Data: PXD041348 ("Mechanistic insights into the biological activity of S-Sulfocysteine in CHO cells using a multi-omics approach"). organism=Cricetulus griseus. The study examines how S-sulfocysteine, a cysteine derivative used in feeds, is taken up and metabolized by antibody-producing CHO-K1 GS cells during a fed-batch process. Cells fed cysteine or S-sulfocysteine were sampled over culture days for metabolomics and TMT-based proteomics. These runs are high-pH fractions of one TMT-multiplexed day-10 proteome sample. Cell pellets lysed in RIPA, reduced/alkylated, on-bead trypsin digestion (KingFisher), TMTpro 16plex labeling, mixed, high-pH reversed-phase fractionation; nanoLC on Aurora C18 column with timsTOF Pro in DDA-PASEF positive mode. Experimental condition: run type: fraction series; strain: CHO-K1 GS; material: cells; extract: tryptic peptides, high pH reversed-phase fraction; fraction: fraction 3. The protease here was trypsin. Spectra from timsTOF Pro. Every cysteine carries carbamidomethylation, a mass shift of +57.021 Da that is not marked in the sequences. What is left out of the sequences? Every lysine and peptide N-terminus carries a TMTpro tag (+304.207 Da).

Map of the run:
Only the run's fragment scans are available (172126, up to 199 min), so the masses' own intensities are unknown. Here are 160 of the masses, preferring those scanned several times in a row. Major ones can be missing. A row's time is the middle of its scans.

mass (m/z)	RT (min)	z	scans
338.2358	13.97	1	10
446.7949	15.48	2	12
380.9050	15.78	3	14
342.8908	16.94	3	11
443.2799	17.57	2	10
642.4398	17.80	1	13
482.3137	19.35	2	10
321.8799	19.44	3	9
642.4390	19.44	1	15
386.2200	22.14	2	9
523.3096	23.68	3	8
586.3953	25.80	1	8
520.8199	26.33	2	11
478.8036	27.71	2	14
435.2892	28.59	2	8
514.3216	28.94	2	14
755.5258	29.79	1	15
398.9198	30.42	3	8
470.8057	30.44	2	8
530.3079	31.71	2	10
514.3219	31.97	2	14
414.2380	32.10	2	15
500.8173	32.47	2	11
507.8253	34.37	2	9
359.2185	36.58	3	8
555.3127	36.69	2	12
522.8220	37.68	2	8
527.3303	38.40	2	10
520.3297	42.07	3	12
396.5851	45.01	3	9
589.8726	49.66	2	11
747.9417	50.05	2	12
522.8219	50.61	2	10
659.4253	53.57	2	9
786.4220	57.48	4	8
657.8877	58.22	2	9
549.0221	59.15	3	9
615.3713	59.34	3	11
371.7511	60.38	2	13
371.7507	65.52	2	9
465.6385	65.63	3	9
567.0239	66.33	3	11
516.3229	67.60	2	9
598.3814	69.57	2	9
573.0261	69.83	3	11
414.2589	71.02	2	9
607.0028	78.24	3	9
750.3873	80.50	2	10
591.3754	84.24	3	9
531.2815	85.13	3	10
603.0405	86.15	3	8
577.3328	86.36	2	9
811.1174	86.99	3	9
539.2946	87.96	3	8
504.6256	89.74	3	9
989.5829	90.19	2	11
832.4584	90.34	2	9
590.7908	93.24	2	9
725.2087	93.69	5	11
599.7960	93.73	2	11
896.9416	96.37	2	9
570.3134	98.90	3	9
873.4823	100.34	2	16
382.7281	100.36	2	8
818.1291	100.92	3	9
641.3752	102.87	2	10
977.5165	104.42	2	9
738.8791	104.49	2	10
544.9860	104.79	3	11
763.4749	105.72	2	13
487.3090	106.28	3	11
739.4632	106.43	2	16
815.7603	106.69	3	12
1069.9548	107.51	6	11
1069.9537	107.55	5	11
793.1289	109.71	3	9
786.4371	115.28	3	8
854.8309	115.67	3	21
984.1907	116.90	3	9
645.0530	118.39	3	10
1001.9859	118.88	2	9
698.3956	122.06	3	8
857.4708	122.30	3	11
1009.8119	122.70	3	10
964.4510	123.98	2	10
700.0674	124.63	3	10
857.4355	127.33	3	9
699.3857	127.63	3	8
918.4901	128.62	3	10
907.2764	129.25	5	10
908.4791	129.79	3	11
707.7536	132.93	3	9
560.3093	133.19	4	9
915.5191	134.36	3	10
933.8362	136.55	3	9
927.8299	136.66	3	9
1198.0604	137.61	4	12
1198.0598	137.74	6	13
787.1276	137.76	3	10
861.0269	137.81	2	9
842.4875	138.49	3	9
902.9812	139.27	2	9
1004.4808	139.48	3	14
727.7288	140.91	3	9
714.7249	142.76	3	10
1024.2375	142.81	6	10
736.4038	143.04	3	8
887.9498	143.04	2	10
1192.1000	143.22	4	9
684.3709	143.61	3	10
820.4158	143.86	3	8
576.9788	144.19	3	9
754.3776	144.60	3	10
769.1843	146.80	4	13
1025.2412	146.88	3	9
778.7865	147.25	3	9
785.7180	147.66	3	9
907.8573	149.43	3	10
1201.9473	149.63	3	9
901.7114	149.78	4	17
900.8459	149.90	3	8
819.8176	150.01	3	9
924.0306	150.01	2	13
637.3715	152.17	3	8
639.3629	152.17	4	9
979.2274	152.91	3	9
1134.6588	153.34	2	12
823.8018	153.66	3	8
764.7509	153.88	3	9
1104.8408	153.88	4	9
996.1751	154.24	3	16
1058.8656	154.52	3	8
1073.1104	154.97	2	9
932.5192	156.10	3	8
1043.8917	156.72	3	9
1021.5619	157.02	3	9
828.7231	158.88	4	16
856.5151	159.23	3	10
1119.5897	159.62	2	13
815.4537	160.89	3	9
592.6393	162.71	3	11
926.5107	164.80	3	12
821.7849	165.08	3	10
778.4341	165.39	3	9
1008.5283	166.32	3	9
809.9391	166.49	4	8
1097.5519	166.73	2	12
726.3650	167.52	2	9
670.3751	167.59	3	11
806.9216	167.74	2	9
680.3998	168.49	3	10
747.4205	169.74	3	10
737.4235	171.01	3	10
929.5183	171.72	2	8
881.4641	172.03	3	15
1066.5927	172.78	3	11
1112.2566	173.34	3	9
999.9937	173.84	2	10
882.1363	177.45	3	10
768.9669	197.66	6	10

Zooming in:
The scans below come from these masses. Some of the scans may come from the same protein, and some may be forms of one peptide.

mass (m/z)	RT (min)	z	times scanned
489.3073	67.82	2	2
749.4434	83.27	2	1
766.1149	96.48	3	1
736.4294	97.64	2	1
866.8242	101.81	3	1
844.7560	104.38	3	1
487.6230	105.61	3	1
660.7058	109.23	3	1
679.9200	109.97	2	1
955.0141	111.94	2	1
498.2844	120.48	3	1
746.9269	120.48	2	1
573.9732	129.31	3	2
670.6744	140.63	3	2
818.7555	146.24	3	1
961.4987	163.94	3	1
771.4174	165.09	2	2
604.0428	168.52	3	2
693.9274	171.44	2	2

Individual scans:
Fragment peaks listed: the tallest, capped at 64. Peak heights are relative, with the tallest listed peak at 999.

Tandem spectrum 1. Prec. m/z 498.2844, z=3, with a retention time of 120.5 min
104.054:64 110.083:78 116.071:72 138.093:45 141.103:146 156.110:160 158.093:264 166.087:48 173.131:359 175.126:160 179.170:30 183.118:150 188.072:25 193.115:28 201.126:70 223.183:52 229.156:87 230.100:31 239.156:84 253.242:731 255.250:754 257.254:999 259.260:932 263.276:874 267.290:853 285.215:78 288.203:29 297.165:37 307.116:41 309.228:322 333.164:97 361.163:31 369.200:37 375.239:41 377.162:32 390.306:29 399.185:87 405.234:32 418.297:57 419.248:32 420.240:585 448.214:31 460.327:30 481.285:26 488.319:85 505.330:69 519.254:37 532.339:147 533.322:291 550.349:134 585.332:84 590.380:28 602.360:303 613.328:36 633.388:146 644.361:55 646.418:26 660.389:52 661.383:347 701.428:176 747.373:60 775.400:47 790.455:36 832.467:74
Matches:
1. DLQMVNISLR - 99%
From: Prohibitin (Phb2, A0A8C2QFN4)
Fragment annotation:
104.054 64 imm M
110.083 78 ?
116.071 72 ?
138.093 45 ?
141.103 146 ?
156.110 160 ?
158.093 264 y1-NH3
166.087 48 ?
173.131 359 ?
175.126 160 ?
179.170 30 ?
183.118 150 ?
188.072 25 ?
193.115 28 ?
201.126 70 ?
223.183 52 ?
229.156 87 ?
230.100 31 ?
239.156 84 ?
253.242 731 ?
255.250 754 ?
257.254 999 ?
259.260 932 ?
263.276 874 ?
267.290 853 ?
285.215 78 ?
288.203 29 y2
297.165 37 ?
307.116 41 ?
309.228 322 ?
333.164 97 ?
361.163 31 ?
369.200 37 ?
375.239 41 y3
377.162 32 ?
390.306 29 ?
399.185 87 ?
405.234 32 ?
418.297 57 ?
419.248 32 ?
420.240 585 b1
448.214 31 ?
460.327 30 ?
481.285 26 ?
488.319 85 y4
505.330 69 a2
519.254 37 ?
532.339 147 ?
533.322 291 b2
550.349 134 ?
585.332 84 y5-NH3
590.380 28 ?
602.360 303 y5
613.328 36 ?
633.388 146 a3
644.361 55 b3-NH3
646.418 26 ?
660.389 52 ?
661.383 347 b3
701.428 176 y6
747.373 60 ?
775.400 47 b4-NH3
790.455 36 ?
832.467 74 y7

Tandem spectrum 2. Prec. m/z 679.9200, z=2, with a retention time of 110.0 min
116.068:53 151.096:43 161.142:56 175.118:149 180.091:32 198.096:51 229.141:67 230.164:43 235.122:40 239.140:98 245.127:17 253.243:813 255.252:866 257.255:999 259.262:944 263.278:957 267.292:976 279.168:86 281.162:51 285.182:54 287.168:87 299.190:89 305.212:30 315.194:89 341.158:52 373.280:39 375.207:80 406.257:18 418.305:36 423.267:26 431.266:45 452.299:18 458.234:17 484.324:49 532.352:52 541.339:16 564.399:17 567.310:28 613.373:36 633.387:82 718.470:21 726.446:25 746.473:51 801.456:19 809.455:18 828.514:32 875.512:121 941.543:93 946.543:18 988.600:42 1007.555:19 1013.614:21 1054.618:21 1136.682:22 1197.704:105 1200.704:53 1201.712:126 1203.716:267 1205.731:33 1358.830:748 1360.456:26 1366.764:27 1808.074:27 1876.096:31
Matches:
1. INTIEIVPR - 90%
From: Large ribosomal subunit protein bL21m (Mrpl21, G3IEZ6)
Fragment annotation:
116.068 53 ?
151.096 43 ?
161.142 56 ?
175.118 149 y1
180.091 32 ?
198.096 51 ?
229.141 67 ?
230.164 43 ?
235.122 40 ?
239.140 98 ?
245.127 17 ?
253.243 813 ?
255.252 866 ?
257.255 999 ?
259.262 944 ?
263.278 957 ?
267.292 976 ?
279.168 86 ?
281.162 51 ?
285.182 54 ?
287.168 87 ?
299.190 89 ?
305.212 30 cleaved tag
315.194 89 ?
341.158 52 ?
373.280 39 ?
375.207 80 ?
406.257 18 ?
418.305 36 b1
423.267 26 ?
431.266 45 ?
452.299 18 ?
458.234 17 ?
484.324 49 y4
532.352 52 b2
541.339 16 ?
564.399 17 ?
567.310 28 ?
613.373 36 y5
633.387 82 b3
718.470 21 ?
726.446 25 y6
746.473 51 b4
801.456 19 ?
809.455 18 ?
828.514 32 ?
875.512 121 b5
941.543 93 y8
946.543 18 ?
988.600 42 b6
1007.555 19 ?
1013.614 21 ?
1054.618 21 ?
1136.682 22 ?
1197.704 105 ?
1200.704 53 ?
1201.712 126 ?
1203.716 267 ?
1205.731 33 ?
1358.830 748 precursor
1360.456 26 ?
1366.764 27 ?
1808.074 27 ?
1876.096 31 ?

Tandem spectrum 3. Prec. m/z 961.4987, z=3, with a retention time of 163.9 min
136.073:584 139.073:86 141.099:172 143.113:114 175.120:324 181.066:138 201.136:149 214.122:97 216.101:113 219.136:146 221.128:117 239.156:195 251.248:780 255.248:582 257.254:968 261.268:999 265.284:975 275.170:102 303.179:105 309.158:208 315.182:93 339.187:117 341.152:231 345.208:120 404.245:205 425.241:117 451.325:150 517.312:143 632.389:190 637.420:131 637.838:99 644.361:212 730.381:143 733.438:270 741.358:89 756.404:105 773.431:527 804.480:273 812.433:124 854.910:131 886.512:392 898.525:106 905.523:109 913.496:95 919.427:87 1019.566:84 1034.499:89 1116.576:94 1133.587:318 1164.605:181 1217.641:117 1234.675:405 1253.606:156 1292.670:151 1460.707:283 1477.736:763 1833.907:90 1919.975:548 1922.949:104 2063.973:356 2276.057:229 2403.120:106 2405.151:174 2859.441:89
Matches:
1. VDITATNNTNEIQDYLQQLTGAR - 99%
From: Glutaredoxin-1 (Glrx, G3H756)
Fragment annotation:
136.073 584 imm Y
139.073 86 ?
141.099 172 ?
143.113 114 ?
175.120 324 y1
181.066 138 ?
201.136 149 ?
214.122 97 ?
216.101 113 ?
219.136 146 ?
221.128 117 ?
239.156 195 ?
251.248 780 ?
255.248 582 ?
257.254 968 ?
261.268 999 ?
265.284 975 ?
275.170 102 ?
303.179 105 y3
309.158 208 ?
315.182 93 ?
339.187 117 ?
341.152 231 ?
345.208 120 ?
404.245 205 ?
425.241 117 ?
451.325 150 ?
517.312 143 y5
632.389 190 b3
637.420 131 ?
637.838 99 y11-H2O++
644.361 212 ?
730.381 143 ?
733.438 270 b4
741.358 89 ?
756.404 105 y7-NH3
773.431 527 y7
804.480 273 b5
812.433 124 ?
854.910 131 ?
886.512 392 y8
898.525 106 ?
905.523 109 b6
913.496 95 ?
919.427 87 ?
1019.566 84 b7
1034.499 89 ?
1116.576 94 b8-NH3
1133.587 318 ?
1164.605 181 y10
1217.641 117 b9-NH3
1234.675 405 b9
1253.606 156 ?
1292.670 151 y11
1460.707 283 b11-NH3
1477.736 763 b11
1833.907 90 b14
1919.975 548 ?
1922.949 104 ?
2063.973 356 ?
2276.057 229 ?
2403.120 106 ?
2405.151 174 ?
2859.441 89 ?

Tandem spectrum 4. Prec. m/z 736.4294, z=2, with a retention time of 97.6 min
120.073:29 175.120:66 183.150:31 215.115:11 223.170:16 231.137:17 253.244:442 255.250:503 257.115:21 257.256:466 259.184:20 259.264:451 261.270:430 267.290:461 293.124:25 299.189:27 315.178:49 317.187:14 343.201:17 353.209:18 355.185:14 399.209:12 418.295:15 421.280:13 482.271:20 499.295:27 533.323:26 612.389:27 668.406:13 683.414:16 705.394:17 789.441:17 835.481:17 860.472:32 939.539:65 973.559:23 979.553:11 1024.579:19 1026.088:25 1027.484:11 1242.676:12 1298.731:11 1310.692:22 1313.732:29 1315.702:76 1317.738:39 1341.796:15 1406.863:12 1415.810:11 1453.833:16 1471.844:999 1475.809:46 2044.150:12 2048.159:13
Matches:
1. LDQQALPLGGR - 90%
From: RNA-binding protein 10 (I79_004977, G3H3Y6)
Fragment annotation:
120.073 29 ?
175.120 66 y1
183.150 31 ?
215.115 11 y2-NH3
223.170 16 ?
231.137 17 ?
253.244 442 ?
255.250 503 ?
257.115 21 ?
257.256 466 ?
259.184 20 ?
259.264 451 ?
261.270 430 ?
267.290 461 ?
293.124 25 ?
299.189 27 ?
315.178 49 ?
317.187 14 ?
343.201 17 ?
353.209 18 ?
355.185 14 ?
399.209 12 ?
418.295 15 b1
421.280 13 ?
482.271 20 y5-NH3
499.295 27 y5
533.323 26 b2
612.389 27 y6
668.406 13 ?
683.414 16 y7
705.394 17 ?
789.441 17 b4
835.481 17 ?
860.472 32 b5
939.539 65 y9
973.559 23 b6
979.553 11 ?
1024.579 19 ?
1026.088 25 ?
1027.484 11 ?
1242.676 12 ?
1298.731 11 ?
1310.692 22 ?
1313.732 29 ?
1315.702 76 ?
1317.738 39 ?
1341.796 15 ?
1406.863 12 ?
1415.810 11 ?
1453.833 16 ?
1471.844 999 precursor
1475.809 46 ?
2044.150 12 ?
2048.159 13 ?

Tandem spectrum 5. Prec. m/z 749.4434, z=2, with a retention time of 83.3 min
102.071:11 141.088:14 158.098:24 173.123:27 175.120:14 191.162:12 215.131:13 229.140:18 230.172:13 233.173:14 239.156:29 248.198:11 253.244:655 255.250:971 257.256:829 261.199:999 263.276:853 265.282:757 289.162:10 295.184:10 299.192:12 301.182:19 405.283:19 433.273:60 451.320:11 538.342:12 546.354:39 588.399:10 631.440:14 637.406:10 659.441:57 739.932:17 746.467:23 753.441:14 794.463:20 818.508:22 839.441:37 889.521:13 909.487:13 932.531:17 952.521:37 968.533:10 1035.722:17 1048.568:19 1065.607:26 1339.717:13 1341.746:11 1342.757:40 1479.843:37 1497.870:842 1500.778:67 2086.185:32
Matches:
1. QILSADDK - 90%
From: Serine-threonine kinase receptor-associated protein (Strap, A0A8C2LHH8)
Fragment annotation:
102.071 11 ?
141.088 14 ?
158.098 24 ?
173.123 27 ?
175.120 14 ?
191.162 12 ?
215.131 13 ?
229.140 18 ?
230.172 13 ?
233.173 14 ?
239.156 29 ?
248.198 11 ?
253.244 655 ?
255.250 971 ?
257.256 829 ?
261.199 999 ?
263.276 853 ?
265.282 757 ?
289.162 10 ?
295.184 10 ?
299.192 12 ?
301.182 19 ?
405.283 19 a1
433.273 60 b1
451.320 11 y1
538.342 12 ?
546.354 39 b2
588.399 10 ?
631.440 14 a3
637.406 10 ?
659.441 57 b3
739.932 17 ?
746.467 23 b4
753.441 14 ?
794.463 20 ?
818.508 22 ?
839.441 37 y5
889.521 13 ?
909.487 13 ?
932.531 17 b6
952.521 37 y6
968.533 10 ?
1035.722 17 ?
1048.568 19 y7-NH3
1065.607 26 y7
1339.717 13 ?
1341.746 11 ?
1342.757 40 ?
1479.843 37 ?
1497.870 842 precursor
1500.778 67 ?
2086.185 32 ?

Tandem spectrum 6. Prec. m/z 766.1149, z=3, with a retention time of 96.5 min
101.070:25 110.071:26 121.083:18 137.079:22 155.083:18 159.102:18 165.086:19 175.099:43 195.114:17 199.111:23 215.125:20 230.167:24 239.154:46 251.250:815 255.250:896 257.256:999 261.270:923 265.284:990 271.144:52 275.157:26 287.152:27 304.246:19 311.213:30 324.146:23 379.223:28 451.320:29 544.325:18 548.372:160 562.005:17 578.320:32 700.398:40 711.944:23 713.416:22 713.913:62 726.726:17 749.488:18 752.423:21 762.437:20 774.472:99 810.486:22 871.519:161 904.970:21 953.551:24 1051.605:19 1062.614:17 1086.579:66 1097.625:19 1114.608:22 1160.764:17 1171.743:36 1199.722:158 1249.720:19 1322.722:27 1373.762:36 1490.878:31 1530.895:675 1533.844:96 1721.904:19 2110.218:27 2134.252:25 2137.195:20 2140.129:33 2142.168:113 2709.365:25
Matches:
1. EKYGIPEPPEPK - 90%
From: RNA-binding protein 10 (I79_004977, G3H3Y6)
Fragment annotation:
101.070 25 ?
110.071 26 ?
121.083 18 ?
137.079 22 ?
155.083 18 ?
159.102 18 ?
165.086 19 ?
175.099 43 ?
195.114 17 ?
199.111 23 ?
215.125 20 ?
230.167 24 ?
239.154 46 ?
251.250 815 ?
255.250 896 ?
257.256 999 ?
261.270 923 ?
265.284 990 ?
271.144 52 ?
275.157 26 ?
287.152 27 ?
304.246 19 ?
311.213 30 ?
324.146 23 ?
379.223 28 y4-NH3++
451.320 29 y1
544.325 18 ?
548.372 160 y2
562.005 17 ?
578.320 32 ?
700.398 40 ?
711.944 23 ?
713.416 22 b7++
713.913 62 ?
726.726 17 ?
749.488 18 ?
752.423 21 ?
762.437 20 ?
774.472 99 y4
810.486 22 ?
871.519 161 y5
904.970 21 ?
953.551 24 ?
1051.605 19 ?
1062.614 17 ?
1086.579 66 ?
1097.625 19 y7
1114.608 22 ?
1160.764 17 ?
1171.743 36 ?
1199.722 158 b5
1249.720 19 y9-H2O
1322.722 27 ?
1373.762 36 ?
1490.878 31 ?
1530.895 675 ?
1533.844 96 ?
1721.904 19 ?
2110.218 27 ?
2134.252 25 ?
2137.195 20 ?
2140.129 33 ?
2142.168 113 ?
2709.365 25 ?

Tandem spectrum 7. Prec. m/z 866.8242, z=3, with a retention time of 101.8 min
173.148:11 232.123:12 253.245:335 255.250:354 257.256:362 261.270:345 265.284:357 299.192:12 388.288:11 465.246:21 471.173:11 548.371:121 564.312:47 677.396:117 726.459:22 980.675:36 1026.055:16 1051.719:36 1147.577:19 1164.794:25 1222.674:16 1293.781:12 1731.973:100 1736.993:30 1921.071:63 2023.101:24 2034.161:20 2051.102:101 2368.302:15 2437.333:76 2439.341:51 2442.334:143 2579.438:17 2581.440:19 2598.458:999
Matches:
1. CVLPEEDSAELAKPK - 90%
From: Serine-threonine kinase receptor-associated protein (Strap, A0A8C2LHH8)
Fragment annotation:
173.148 11 ?
232.123 12 ?
253.245 335 ?
255.250 354 ?
257.256 362 ?
261.270 345 ?
265.284 357 ?
299.192 12 ?
388.288 11 ?
465.246 21 b1
471.173 11 ?
548.371 121 y2
564.312 47 b2
677.396 117 b3
726.459 22 y8++
980.675 36 y3
1026.055 16 b13++
1051.719 36 y4
1147.577 19 b7
1164.794 25 y5
1222.674 16 ?
1293.781 12 ?
1731.973 100 ?
1736.993 30 ?
1921.071 63 ?
2023.101 24 a13
2034.161 20 ?
2051.102 101 b13
2368.302 15 ?
2437.333 76 ?
2439.341 51 ?
2442.334 143 ?
2579.438 17 ?
2581.440 19 ?
2598.458 999 precursor

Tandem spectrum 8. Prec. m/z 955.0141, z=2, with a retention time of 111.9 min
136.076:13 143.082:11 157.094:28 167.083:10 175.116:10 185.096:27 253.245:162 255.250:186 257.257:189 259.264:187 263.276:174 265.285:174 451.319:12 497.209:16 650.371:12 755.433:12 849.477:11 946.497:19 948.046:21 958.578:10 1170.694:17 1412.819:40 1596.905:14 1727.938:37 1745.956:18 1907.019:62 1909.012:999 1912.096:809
Matches:
1. VLSRPNAQELPSMY - 90%
From: Prohibitin (Phb2, A0A8C2QFN4)
Fragment annotation:
136.076 13 imm Y
143.082 11 ?
157.094 28 ?
167.083 10 ?
175.116 10 ?
185.096 27 ?
253.245 162 ?
255.250 186 ?
257.257 189 ?
259.264 187 ?
263.276 174 ?
265.285 174 ?
451.319 12 ?
497.209 16 y4
650.371 12 b9++
755.433 12 b11++
849.477 11 ?
946.497 19 precursor-NH3++
948.046 21 ?
958.578 10 ?
1170.694 17 b8
1412.819 40 b10
1596.905 14 b12
1727.938 37 b13
1745.956 18 ?
1907.019 62 ?
1909.012 999 precursor
1912.096 809 ?

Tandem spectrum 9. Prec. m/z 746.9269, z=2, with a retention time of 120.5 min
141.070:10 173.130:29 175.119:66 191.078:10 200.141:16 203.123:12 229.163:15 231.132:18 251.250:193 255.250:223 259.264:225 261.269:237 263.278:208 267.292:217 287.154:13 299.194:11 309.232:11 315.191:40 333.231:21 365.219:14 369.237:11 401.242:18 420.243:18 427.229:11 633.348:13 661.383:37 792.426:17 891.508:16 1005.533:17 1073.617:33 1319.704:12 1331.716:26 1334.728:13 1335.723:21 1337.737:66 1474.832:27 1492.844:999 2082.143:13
Matches:
1. DLQMVNISLR - 90%
From: Prohibitin (Phb2, A0A8C2QFN4)
Fragment annotation:
141.070 10 ?
173.130 29 ?
175.119 66 y1
191.078 10 ?
200.141 16 ?
203.123 12 ?
229.163 15 ?
231.132 18 ?
251.250 193 ?
255.250 223 ?
259.264 225 ?
261.269 237 ?
263.278 208 ?
267.292 217 ?
287.154 13 ?
299.194 11 ?
309.232 11 ?
315.191 40 ?
333.231 21 ?
365.219 14 ?
369.237 11 ?
401.242 18 ?
420.243 18 b1
427.229 11 ?
633.348 13 ?
661.383 37 b3
792.426 17 b4
891.508 16 ?
1005.533 17 b6
1073.617 33 y9
1319.704 12 ?
1331.716 26 ?
1334.728 13 ?
1335.723 21 ?
1337.737 66 ?
1474.832 27 ?
1492.844 999 precursor
2082.143 13 ?

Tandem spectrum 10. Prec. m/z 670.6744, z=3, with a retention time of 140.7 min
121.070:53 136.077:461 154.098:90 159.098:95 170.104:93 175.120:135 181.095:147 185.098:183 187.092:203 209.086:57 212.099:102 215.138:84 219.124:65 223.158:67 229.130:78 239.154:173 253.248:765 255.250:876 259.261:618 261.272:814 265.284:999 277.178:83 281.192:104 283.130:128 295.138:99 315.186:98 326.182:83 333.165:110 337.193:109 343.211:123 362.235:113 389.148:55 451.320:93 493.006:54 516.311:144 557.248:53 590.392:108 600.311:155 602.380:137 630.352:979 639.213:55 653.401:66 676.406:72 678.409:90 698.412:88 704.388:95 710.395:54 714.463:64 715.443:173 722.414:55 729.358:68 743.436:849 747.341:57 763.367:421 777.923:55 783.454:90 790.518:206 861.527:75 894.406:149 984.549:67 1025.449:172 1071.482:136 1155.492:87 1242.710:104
Matches:
1. GPGNLLEMMYQEPAR - 99%
From: Methylcytosine dioxygenase TET (H671_8g19564, A0A061I1Y8)
Fragment annotation:
121.070 53 ?
136.077 461 imm Y
154.098 90 ?
159.098 95 ?
170.104 93 ?
175.120 135 y1
181.095 147 ?
185.098 183 ?
187.092 203 ?
209.086 57 ?
212.099 102 ?
215.138 84 ?
219.124 65 ?
223.158 67 ?
229.130 78 y2-NH3
239.154 173 ?
253.248 765 ?
255.250 876 ?
259.261 618 ?
261.272 814 ?
265.284 999 ?
277.178 83 ?
281.192 104 ?
283.130 128 ?
295.138 99 ?
315.186 98 ?
326.182 83 y3-NH3
333.165 110 ?
337.193 109 ?
343.211 123 y3
362.235 113 b1
389.148 55 ?
451.320 93 ?
493.006 54 ?
516.311 144 b3
557.248 53 ?
590.392 108 ?
600.311 155 y5
602.380 137 ?
630.352 979 b4
639.213 55 ?
653.401 66 ?
676.406 72 ?
678.409 90 ?
698.412 88 ?
704.388 95 ?
710.395 54 ?
714.463 64 ?
715.443 173 a5
722.414 55 ?
729.358 68 ?
743.436 849 b5
747.341 57 ?
763.367 421 y6
777.923 55 ?
783.454 90 ?
790.518 206 ?
861.527 75 ?
894.406 149 y7
984.549 67 ?
1025.449 172 y8
1071.482 136 ?
1155.492 87 ?
1242.710 104 ?

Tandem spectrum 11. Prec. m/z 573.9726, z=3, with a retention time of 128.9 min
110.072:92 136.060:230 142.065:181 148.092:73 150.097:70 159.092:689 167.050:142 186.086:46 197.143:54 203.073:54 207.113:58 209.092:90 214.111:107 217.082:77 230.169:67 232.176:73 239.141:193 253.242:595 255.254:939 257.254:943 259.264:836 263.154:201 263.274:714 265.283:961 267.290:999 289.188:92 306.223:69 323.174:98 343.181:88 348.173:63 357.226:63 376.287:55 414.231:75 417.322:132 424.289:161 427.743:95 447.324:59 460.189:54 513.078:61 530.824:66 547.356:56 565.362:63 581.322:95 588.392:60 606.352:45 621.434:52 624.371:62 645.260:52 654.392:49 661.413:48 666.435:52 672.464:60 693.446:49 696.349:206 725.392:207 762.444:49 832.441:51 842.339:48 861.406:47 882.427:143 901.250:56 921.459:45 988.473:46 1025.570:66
Matches:
1. FEDWLCNK - 90%
From: a variant or close relative of RNA-binding protein 10 (I79_004977, G3H3Y6)
Fragment annotation:
110.072 92 ?
136.060 230 ?
142.065 181 ?
148.092 73 ?
150.097 70 ?
159.092 689 imm W
167.050 142 ?
186.086 46 ?
197.143 54 ?
203.073 54 ?
207.113 58 ?
209.092 90 ?
214.111 107 ?
217.082 77 ?
230.169 67 ?
232.176 73 ?
239.141 193 ?
253.242 595 ?
255.254 939 ?
257.254 943 ?
259.264 836 ?
263.154 201 ?
263.274 714 ?
265.283 961 ?
267.290 999 ?
289.188 92 ?
306.223 69 ?
323.174 98 ?
343.181 88 ?
348.173 63 ?
357.226 63 ?
376.287 55 ?
414.231 75 ?
417.322 132 ?
424.289 161 a1
427.743 95 ?
447.324 59 ?
460.189 54 ?
513.078 61 ?
530.824 66 ?
547.356 56 ?
565.362 63 y2
581.322 95 b2
588.392 60 ?
606.352 45 ?
621.434 52 ?
624.371 62 ?
645.260 52 ?
654.392 49 ?
661.413 48 ?
666.435 52 ?
672.464 60 ?
693.446 49 ?
696.349 206 b3
725.392 207 y3
762.444 49 ?
832.441 51 ?
842.339 48 ?
861.406 47 ?
882.427 143 b4
901.250 56 ?
921.459 45 ?
988.473 46 ?
1025.570 66 ?

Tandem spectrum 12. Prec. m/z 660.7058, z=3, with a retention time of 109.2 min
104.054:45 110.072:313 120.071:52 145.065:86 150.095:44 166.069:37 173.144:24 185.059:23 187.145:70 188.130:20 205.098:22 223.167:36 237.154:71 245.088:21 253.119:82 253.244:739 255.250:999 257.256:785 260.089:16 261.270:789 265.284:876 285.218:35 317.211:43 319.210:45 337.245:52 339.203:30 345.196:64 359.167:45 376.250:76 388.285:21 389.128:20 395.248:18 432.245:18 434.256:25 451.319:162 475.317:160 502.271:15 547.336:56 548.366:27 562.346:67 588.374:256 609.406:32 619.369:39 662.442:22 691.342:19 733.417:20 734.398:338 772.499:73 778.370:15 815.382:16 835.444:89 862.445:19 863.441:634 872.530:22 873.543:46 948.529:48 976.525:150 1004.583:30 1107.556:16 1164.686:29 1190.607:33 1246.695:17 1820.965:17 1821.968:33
Matches:
1. AVSGDELMTLAHK - 99%
From: Serine-threonine kinase receptor-associated protein (Strap, A0A8C2LHH8)
Fragment annotation:
104.054 45 imm M
110.072 313 imm H
120.071 52 ?
145.065 86 ?
150.095 44 ?
166.069 37 ?
173.144 24 ?
185.059 23 ?
187.145 70 ?
188.130 20 ?
205.098 22 ?
223.167 36 ?
237.154 71 ?
245.088 21 ?
253.119 82 ?
253.244 739 ?
255.250 999 ?
257.256 785 ?
260.089 16 ?
261.270 789 ?
265.284 876 ?
285.218 35 ?
317.211 43 ?
319.210 45 ?
337.245 52 ?
339.203 30 ?
345.196 64 ?
359.167 45 ?
376.250 76 b1
388.285 21 ?
389.128 20 int SGDE
395.248 18 ?
432.245 18 ?
434.256 25 ?
451.319 162 y1
475.317 160 b2
502.271 15 ?
547.336 56 ?
548.366 27 ?
562.346 67 b3
588.374 256 y2
609.406 32 ?
619.369 39 b4
662.442 22 ?
691.342 19 ?
733.417 20 ?
734.398 338 b5
772.499 73 y4
778.370 15 ?
815.382 16 ?
835.444 89 a6
862.445 19 ?
863.441 634 b6
872.530 22 ?
873.543 46 y5
948.529 48 a7
976.525 150 b7
1004.583 30 y6
1107.556 16 b8
1164.686 29 ?
1190.607 33 b9-H2O
1246.695 17 y8
1820.965 17 ?
1821.968 33 ?

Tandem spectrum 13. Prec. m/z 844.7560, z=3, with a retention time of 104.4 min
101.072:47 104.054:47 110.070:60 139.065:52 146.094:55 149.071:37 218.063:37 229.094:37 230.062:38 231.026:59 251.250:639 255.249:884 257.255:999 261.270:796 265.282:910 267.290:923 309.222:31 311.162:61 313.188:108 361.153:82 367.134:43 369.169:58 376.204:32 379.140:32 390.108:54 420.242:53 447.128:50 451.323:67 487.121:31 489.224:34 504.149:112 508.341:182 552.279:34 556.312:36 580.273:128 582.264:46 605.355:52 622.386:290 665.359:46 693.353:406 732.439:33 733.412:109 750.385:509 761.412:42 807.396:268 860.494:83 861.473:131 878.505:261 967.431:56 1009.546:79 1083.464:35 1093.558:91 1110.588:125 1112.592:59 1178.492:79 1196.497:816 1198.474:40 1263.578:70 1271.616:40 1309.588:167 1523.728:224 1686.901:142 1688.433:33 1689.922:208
Matches:
1. DCIGGCNDLITMQQNGK - 99%
From: Glutaredoxin-1 (Glrx, G3H756)
Fragment annotation:
101.072 47 imm Q
104.054 47 imm M
110.070 60 ?
139.065 52 ?
146.094 55 ?
149.071 37 ?
218.063 37 ?
229.094 37 ?
230.062 38 ?
231.026 59 ?
251.250 639 ?
255.249 884 ?
257.255 999 ?
261.270 796 ?
265.282 910 ?
267.290 923 ?
309.222 31 ?
311.162 61 ?
313.188 108 ?
361.153 82 int TMQ
367.134 43 ?
369.169 58 ?
376.204 32 ?
379.140 32 ?
390.108 54 int CND
420.242 53 b1
447.128 50 int GCND
451.323 67 y1
487.121 31 ?
489.224 34 ?
504.149 112 ?
508.341 182 y2
552.279 34 a2
556.312 36 ?
580.273 128 b2
582.264 46 ?
605.355 52 y3-NH3
622.386 290 y3
665.359 46 a3
693.353 406 b3
732.439 33 ?
733.412 109 y4-NH3
750.385 509 b4
761.412 42 ?
807.396 268 b5
860.494 83 ?
861.473 131 y5-NH3
878.505 261 y5
967.431 56 b6
1009.546 79 y6
1083.464 35 ?
1093.558 91 y7-NH3
1110.588 125 y7
1112.592 59 ?
1178.492 79 b8-H2O
1196.497 816 b8
1198.474 40 ?
1263.578 70 ?
1271.616 40 ?
1309.588 167 b9
1523.728 224 b11
1686.901 142 ?
1688.433 33 ?
1689.922 208 ?

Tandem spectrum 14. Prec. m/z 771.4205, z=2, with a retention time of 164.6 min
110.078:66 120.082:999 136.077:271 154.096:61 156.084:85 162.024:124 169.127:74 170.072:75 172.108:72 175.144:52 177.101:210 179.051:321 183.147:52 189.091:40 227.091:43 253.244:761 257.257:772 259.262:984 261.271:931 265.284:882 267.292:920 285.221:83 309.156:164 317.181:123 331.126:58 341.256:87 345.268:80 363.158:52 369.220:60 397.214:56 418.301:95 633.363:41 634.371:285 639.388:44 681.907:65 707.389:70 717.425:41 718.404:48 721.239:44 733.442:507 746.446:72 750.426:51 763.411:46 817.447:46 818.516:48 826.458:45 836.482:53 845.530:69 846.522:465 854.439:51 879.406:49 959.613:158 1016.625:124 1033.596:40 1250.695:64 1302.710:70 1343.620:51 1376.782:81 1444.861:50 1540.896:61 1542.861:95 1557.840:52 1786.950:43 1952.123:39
Matches: none found

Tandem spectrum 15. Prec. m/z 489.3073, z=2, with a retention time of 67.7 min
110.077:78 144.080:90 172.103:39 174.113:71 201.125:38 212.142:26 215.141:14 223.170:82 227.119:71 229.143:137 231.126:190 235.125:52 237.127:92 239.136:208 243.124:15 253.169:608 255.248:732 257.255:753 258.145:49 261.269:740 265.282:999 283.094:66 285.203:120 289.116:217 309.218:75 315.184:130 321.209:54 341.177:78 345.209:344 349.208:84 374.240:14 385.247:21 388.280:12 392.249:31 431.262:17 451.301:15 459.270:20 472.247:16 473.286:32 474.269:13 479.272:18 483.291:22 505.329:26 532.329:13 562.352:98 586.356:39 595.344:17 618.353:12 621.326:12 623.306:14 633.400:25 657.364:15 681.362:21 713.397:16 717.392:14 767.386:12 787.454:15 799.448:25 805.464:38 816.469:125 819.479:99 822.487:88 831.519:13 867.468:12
Matches:
1. SLGALGR - 30%
From: Major facilitator superfamily domain-containing protein 10 isoform X1 (Mfsd10, A0A9J7HCE7), if the peptide is right
Fragment annotation:
110.077 78 ?
144.080 90 ?
172.103 39 ?
174.113 71 ?
201.125 38 ?
212.142 26 ?
215.141 14 ?
223.170 82 ?
227.119 71 ?
229.143 137 ?
231.126 190 ?
235.125 52 ?
237.127 92 ?
239.136 208 ?
243.124 15 ?
253.169 608 ?
255.248 732 ?
257.255 753 ?
258.145 49 ?
261.269 740 ?
265.282 999 ?
283.094 66 ?
285.203 120 ?
289.116 217 ?
309.218 75 ?
315.184 130 ?
321.209 54 ?
341.177 78 ?
345.209 344 ?
349.208 84 ?
374.240 14 ?
385.247 21 ?
388.280 12 ?
392.249 31 b1
431.262 17 ?
451.301 15 ?
459.270 20 ?
472.247 16 ?
473.286 32 y5
474.269 13 ?
479.272 18 ?
483.291 22 ?
505.329 26 b2
532.329 13 ?
562.352 98 b3
586.356 39 y6
595.344 17 ?
618.353 12 ?
621.326 12 ?
623.306 14 ?
633.400 25 b4
657.364 15 ?
681.362 21 ?
713.397 16 ?
717.392 14 ?
767.386 12 ?
787.454 15 ?
799.448 25 ?
805.464 38 ?
816.469 125 ?
819.479 99 ?
822.487 88 ?
831.519 13 ?
867.468 12 ?

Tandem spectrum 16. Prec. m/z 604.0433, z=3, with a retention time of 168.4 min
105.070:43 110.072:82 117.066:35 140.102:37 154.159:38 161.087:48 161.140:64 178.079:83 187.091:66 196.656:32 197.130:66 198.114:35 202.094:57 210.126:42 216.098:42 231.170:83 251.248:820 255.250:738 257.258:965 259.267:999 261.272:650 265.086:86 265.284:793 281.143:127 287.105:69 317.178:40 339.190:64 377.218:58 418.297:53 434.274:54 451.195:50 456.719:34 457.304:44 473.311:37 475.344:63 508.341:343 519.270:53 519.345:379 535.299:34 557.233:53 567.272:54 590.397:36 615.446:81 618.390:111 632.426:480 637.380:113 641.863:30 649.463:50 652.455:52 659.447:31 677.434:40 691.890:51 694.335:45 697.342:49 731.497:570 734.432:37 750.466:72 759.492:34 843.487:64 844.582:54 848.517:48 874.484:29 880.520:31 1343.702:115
Matches:
1. LTLVISELEGK - 99%
From: Tripartite motif-containing protein 26 (H671_1g3394, A0A061ILL7)
Fragment annotation:
105.070 43 ?
110.072 82 ?
117.066 35 ?
140.102 37 ?
154.159 38 ?
161.087 48 ?
161.140 64 ?
178.079 83 ?
187.091 66 ?
196.656 32 ?
197.130 66 ?
198.114 35 ?
202.094 57 ?
210.126 42 ?
216.098 42 ?
231.170 83 ?
251.248 820 ?
255.250 738 ?
257.258 965 ?
259.267 999 ?
261.272 650 ?
265.086 86 ?
265.284 793 ?
281.143 127 ?
287.105 69 ?
317.178 40 ?
339.190 64 ?
377.218 58 ?
418.297 53 b1
434.274 54 ?
451.195 50 ?
456.719 34 ?
457.304 44 ?
473.311 37 ?
475.344 63 ?
508.341 343 y2
519.270 53 ?
519.345 379 b2
535.299 34 ?
557.233 53 ?
567.272 54 ?
590.397 36 ?
615.446 81 ?
618.390 111 ?
632.426 480 b3
637.380 113 y3
641.863 30 ?
649.463 50 ?
652.455 52 ?
659.447 31 ?
677.434 40 ?
691.890 51 ?
694.335 45 ?
697.342 49 ?
731.497 570 b4
734.432 37 ?
750.466 72 y4
759.492 34 ?
843.487 64 ?
844.582 54 b5
848.517 48 ?
874.484 29 ?
880.520 31 ?
1343.702 115 ?

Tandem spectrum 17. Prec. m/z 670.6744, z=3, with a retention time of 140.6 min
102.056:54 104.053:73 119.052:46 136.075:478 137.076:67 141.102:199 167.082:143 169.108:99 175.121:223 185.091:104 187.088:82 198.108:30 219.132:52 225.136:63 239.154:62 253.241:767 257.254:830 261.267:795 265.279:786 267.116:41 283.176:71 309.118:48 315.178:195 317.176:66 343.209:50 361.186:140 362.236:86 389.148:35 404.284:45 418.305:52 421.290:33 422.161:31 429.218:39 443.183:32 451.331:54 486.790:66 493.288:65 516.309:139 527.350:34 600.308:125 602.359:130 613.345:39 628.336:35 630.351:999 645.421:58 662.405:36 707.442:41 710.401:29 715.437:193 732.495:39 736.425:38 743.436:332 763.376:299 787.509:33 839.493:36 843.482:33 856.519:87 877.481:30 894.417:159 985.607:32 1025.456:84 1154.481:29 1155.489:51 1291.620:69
Same precursor as scan 10 and at about the same time. The peaks in common include scan 10's b4, b5, y1, y3, y5, y6, y7 and y8.
Matches:
1. GPGNLLEMMYQEPAR - 99%
From: Methylcytosine dioxygenase TET (H671_8g19564, A0A061I1Y8)
Fragment annotation:
102.056 54 imm E
104.053 73 imm M
119.052 46 ?
136.075 478 imm Y
137.076 67 ?
141.102 199 ?
167.082 143 ?
169.108 99 ?
175.121 223 y1
185.091 104 ?
187.088 82 ?
198.108 30 ?
219.132 52 ?
225.136 63 ?
239.154 62 ?
253.241 767 ?
257.254 830 ?
261.267 795 ?
265.279 786 ?
267.116 41 ?
283.176 71 ?
309.118 48 ?
315.178 195 ?
317.176 66 ?
343.209 50 y3
361.186 140 ?
362.236 86 b1
389.148 35 ?
404.284 45 ?
418.305 52 ?
421.290 33 ?
422.161 31 ?
429.218 39 ?
443.183 32 ?
451.331 54 ?
486.790 66 ?
493.288 65 ?
516.309 139 b3
527.350 34 ?
600.308 125 y5
602.359 130 a4
613.345 39 ?
628.336 35 ?
630.351 999 b4
645.421 58 ?
662.405 36 ?
707.442 41 ?
710.401 29 ?
715.437 193 a5
732.495 39 ?
736.425 38 ?
743.436 332 b5
763.376 299 y6
787.509 33 ?
839.493 36 b6-NH3
843.482 33 ?
856.519 87 b6
877.481 30 ?
894.417 159 y7
985.607 32 ?
1025.456 84 y8
1154.481 29 y9
1155.489 51 ?
1291.620 69 ?

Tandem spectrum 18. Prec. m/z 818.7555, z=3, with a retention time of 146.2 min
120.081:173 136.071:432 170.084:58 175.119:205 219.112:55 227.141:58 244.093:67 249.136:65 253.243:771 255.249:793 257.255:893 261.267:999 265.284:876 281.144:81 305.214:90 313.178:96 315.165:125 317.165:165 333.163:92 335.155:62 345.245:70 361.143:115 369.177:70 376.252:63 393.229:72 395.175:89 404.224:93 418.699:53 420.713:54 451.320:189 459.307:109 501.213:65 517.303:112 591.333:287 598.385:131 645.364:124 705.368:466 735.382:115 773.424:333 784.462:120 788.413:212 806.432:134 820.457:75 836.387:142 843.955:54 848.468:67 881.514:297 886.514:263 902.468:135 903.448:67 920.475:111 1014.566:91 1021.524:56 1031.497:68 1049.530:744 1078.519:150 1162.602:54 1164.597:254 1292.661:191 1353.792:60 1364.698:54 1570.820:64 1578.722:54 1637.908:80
Relative to scan 3, this peptide measures about 428.23 Da lighter. Recurring here: scan 3's y1, y5, y7, y8, y10 and y11. Moved by the same mass: scan 3's b5 to 376.252 (b1 here), b7 to 591.333 (b3 here), b9 to 806.432 (b5 here), b11 to 1049.530 (b7 here).
Matches:
1. ATNNTNEIQDYLQQLTGAR - 99%
From: Glutaredoxin-1 (Glrx, G3H756)
Fragment annotation:
120.081 173 ?
136.071 432 ?
170.084 58 ?
175.119 205 y1
219.112 55 ?
227.141 58 ?
244.093 67 ?
249.136 65 ?
253.243 771 ?
255.249 793 ?
257.255 893 ?
261.267 999 ?
265.284 876 ?
281.144 81 ?
305.214 90 cleaved tag
313.178 96 ?
315.165 125 ?
317.165 165 ?
333.163 92 ?
335.155 62 ?
345.245 70 ?
361.143 115 ?
369.177 70 ?
376.252 63 b1
393.229 72 ?
395.175 89 ?
404.224 93 y4
418.699 53 ?
420.713 54 ?
451.320 189 ?
459.307 109 ?
501.213 65 ?
517.303 112 y5
591.333 287 b3
598.385 131 ?
645.364 124 y6
705.368 466 ?
735.382 115 ?
773.424 333 y7
784.462 120 ?
788.413 212 b5-H2O
806.432 134 b5
820.457 75 ?
836.387 142 ?
843.955 54 ?
848.468 67 ?
881.514 297 ?
886.514 263 y8
902.468 135 b6-H2O
903.448 67 b6-NH3
920.475 111 b6
1014.566 91 ?
1021.524 56 a7
1031.497 68 b7-H2O
1049.530 744 b7
1078.519 150 ?
1162.602 54 b8
1164.597 254 y10
1292.661 191 y11
1353.792 60 ?
1364.698 54 ?
1570.820 64 ?
1578.722 54 ?
1637.908 80 ?

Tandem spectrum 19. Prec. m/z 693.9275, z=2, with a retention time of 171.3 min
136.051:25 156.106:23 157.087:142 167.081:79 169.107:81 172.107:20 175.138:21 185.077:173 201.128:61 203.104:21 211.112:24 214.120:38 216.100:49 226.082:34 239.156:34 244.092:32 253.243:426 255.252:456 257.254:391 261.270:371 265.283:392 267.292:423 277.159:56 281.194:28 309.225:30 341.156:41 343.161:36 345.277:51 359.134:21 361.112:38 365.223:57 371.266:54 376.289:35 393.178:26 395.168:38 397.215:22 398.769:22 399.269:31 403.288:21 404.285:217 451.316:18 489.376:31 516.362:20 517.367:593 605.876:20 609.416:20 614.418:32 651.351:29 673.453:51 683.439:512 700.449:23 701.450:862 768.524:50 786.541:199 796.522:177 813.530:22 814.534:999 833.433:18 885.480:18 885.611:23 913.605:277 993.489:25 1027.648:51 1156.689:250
Matches:
1. VLPSIVNEVL - 99%
From: Prohibitin (Phb2, A0A8C2QFN4)
Fragment annotation:
136.051 25 ?
156.106 23 ?
157.087 142 ?
167.081 79 ?
169.107 81 ?
172.107 20 ?
175.138 21 ?
185.077 173 ?
201.128 61 ?
203.104 21 ?
211.112 24 ?
214.120 38 int VN
216.100 49 int NE-CO
226.082 34 int NE-H2O
239.156 34 ?
244.092 32 int NE
253.243 426 ?
255.252 456 ?
257.254 391 ?
261.270 371 ?
265.283 392 ?
267.292 423 ?
277.159 56 ?
281.194 28 ?
309.225 30 ?
341.156 41 ?
343.161 36 int VNE
345.277 51 ?
359.134 21 ?
361.112 38 ?
365.223 57 ?
371.266 54 ?
376.289 35 a1
393.178 26 ?
395.168 38 ?
397.215 22 ?
398.769 22 ?
399.269 31 ?
403.288 21 ?
404.285 217 b1
451.316 18 ?
489.376 31 a2
516.362 20 ?
517.367 593 b2
605.876 20 ?
609.416 20 ?
614.418 32 b3
651.351 29 ?
673.453 51 a4
683.439 512 b4-H2O
700.449 23 ?
701.450 862 b4
768.524 50 ?
786.541 199 a5
796.522 177 b5-H2O
813.530 22 ?
814.534 999 b5
833.433 18 ?
885.480 18 ?
885.611 23 a6
913.605 277 b6
993.489 25 ?
1027.648 51 b7
1156.689 250 b8

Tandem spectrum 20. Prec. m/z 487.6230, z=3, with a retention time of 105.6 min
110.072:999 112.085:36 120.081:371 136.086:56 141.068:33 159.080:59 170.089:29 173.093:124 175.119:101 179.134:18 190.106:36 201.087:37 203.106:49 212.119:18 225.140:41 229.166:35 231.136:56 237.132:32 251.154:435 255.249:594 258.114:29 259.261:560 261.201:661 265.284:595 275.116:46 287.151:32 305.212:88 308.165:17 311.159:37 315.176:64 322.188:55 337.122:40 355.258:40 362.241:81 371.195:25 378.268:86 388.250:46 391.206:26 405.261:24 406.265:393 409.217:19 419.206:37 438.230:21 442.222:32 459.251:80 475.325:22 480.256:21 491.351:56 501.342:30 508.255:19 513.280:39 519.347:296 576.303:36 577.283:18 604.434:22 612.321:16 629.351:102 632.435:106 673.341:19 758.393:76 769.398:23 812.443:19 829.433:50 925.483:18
Matches:
1. TILAEGLHFR - 99%
From: Prohibitin (Phb2, A0A8C2QFN4)
Fragment annotation:
110.072 999 imm H
112.085 36 ?
120.081 371 imm F
136.086 56 ?
141.068 33 ?
159.080 59 ?
170.089 29 ?
173.093 124 int AE-CO
175.119 101 y1
179.134 18 ?
190.106 36 ?
201.087 37 int AE
203.106 49 ?
212.119 18 ?
225.140 41 ?
229.166 35 ?
231.136 56 ?
237.132 32 ?
251.154 435 ?
255.249 594 ?
258.114 29 ?
259.261 560 ?
261.201 661 ?
265.284 595 ?
275.116 46 ?
287.151 32 ?
305.212 88 ?
308.165 17 ?
311.159 37 ?
315.176 64 y5++
322.188 55 y2
337.122 40 ?
355.258 40 ?
362.241 81 ?
371.195 25 int LAEG
378.268 86 a1
388.250 46 ?
391.206 26 ?
405.261 24 ?
406.265 393 b1
409.217 19 ?
419.206 37 ?
438.230 21 ?
442.222 32 y3-NH3
459.251 80 y3
475.325 22 ?
480.256 21 ?
491.351 56 a2
501.342 30 b2-H2O
508.255 19 ?
513.280 39 ?
519.347 296 b2
576.303 36 ?
577.283 18 ?
604.434 22 a3
612.321 16 y5-NH3
629.351 102 y5
632.435 106 b3
673.341 19 ?
758.393 76 y6
769.398 23 ?
812.443 19 ?
829.433 50 y7
925.483 18 y8-NH3

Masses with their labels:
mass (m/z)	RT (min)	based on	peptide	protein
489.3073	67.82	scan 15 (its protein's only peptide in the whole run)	SLGALGR (only a guess)	Mfsd10, if the peptide is right (rests on one peptide)
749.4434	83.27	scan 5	QILSADDK	Strap
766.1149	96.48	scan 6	EKYGIPEPPEPK	RNA-binding protein 10 (G3H3Y6)
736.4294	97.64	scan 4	LDQQALPLGGR	RNA-binding protein 10 (G3H3Y6)
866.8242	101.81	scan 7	CVLPEEDSAELAKPK	Strap
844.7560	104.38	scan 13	DCIGGCNDLITMQQNGK	Glrx
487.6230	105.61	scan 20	TILAEGLHFR	Phb2
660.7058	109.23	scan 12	AVSGDELMTLAHK	Strap
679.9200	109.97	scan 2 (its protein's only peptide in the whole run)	INTIEIVPR	Mrpl21 (rests on one peptide)
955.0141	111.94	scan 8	VLSRPNAQELPSMY	Phb2
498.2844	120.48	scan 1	DLQMVNISLR	Phb2
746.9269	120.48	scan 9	DLQMVNISLR	Phb2
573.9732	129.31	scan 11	FEDWLCNK	a variant or close relative of RNA-binding protein 10 (G3H3Y6)
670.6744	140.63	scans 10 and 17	GPGNLLEMMYQEPAR	Methylcytosine dioxygenase TET (A0A061I1Y8)
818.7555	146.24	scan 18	ATNNTNEIQDYLQQLTGAR	Glrx
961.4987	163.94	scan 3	VDITATNNTNEIQDYLQQLTGAR	Glrx
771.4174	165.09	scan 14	unlabelled	-
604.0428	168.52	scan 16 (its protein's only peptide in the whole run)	LTLVISELEGK	Tripartite motif-containing protein 26 (A0A061ILL7) (rests on one peptide)
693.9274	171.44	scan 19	VLPSIVNEVL	Phb2

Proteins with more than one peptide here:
- Scans 1, 8, 9, 19 and 20: 4 peptides of Prohibitin (Phb2, A0A8C2QFN4). These scans cover residues 62-71, 98-121 and 132-141 of its 298 residues.
- Scans 3, 13 and 18: 3 peptides of Glutaredoxin-1 (Glrx, G3H756). These scans cover residues 46-68 and 78-94 of its 106 residues.
- Scans 4, 6 and 11: 3 peptides of RNA-binding protein 10 (I79_004977, G3H3Y6) or of its close relatives.
- Scans 5, 7 and 12: 3 peptides of Serine-threonine kinase receptor-associated protein (Strap, A0A8C2LHH8). These scans cover residues 88-100, 157-164 and 305-319 of its 350 residues.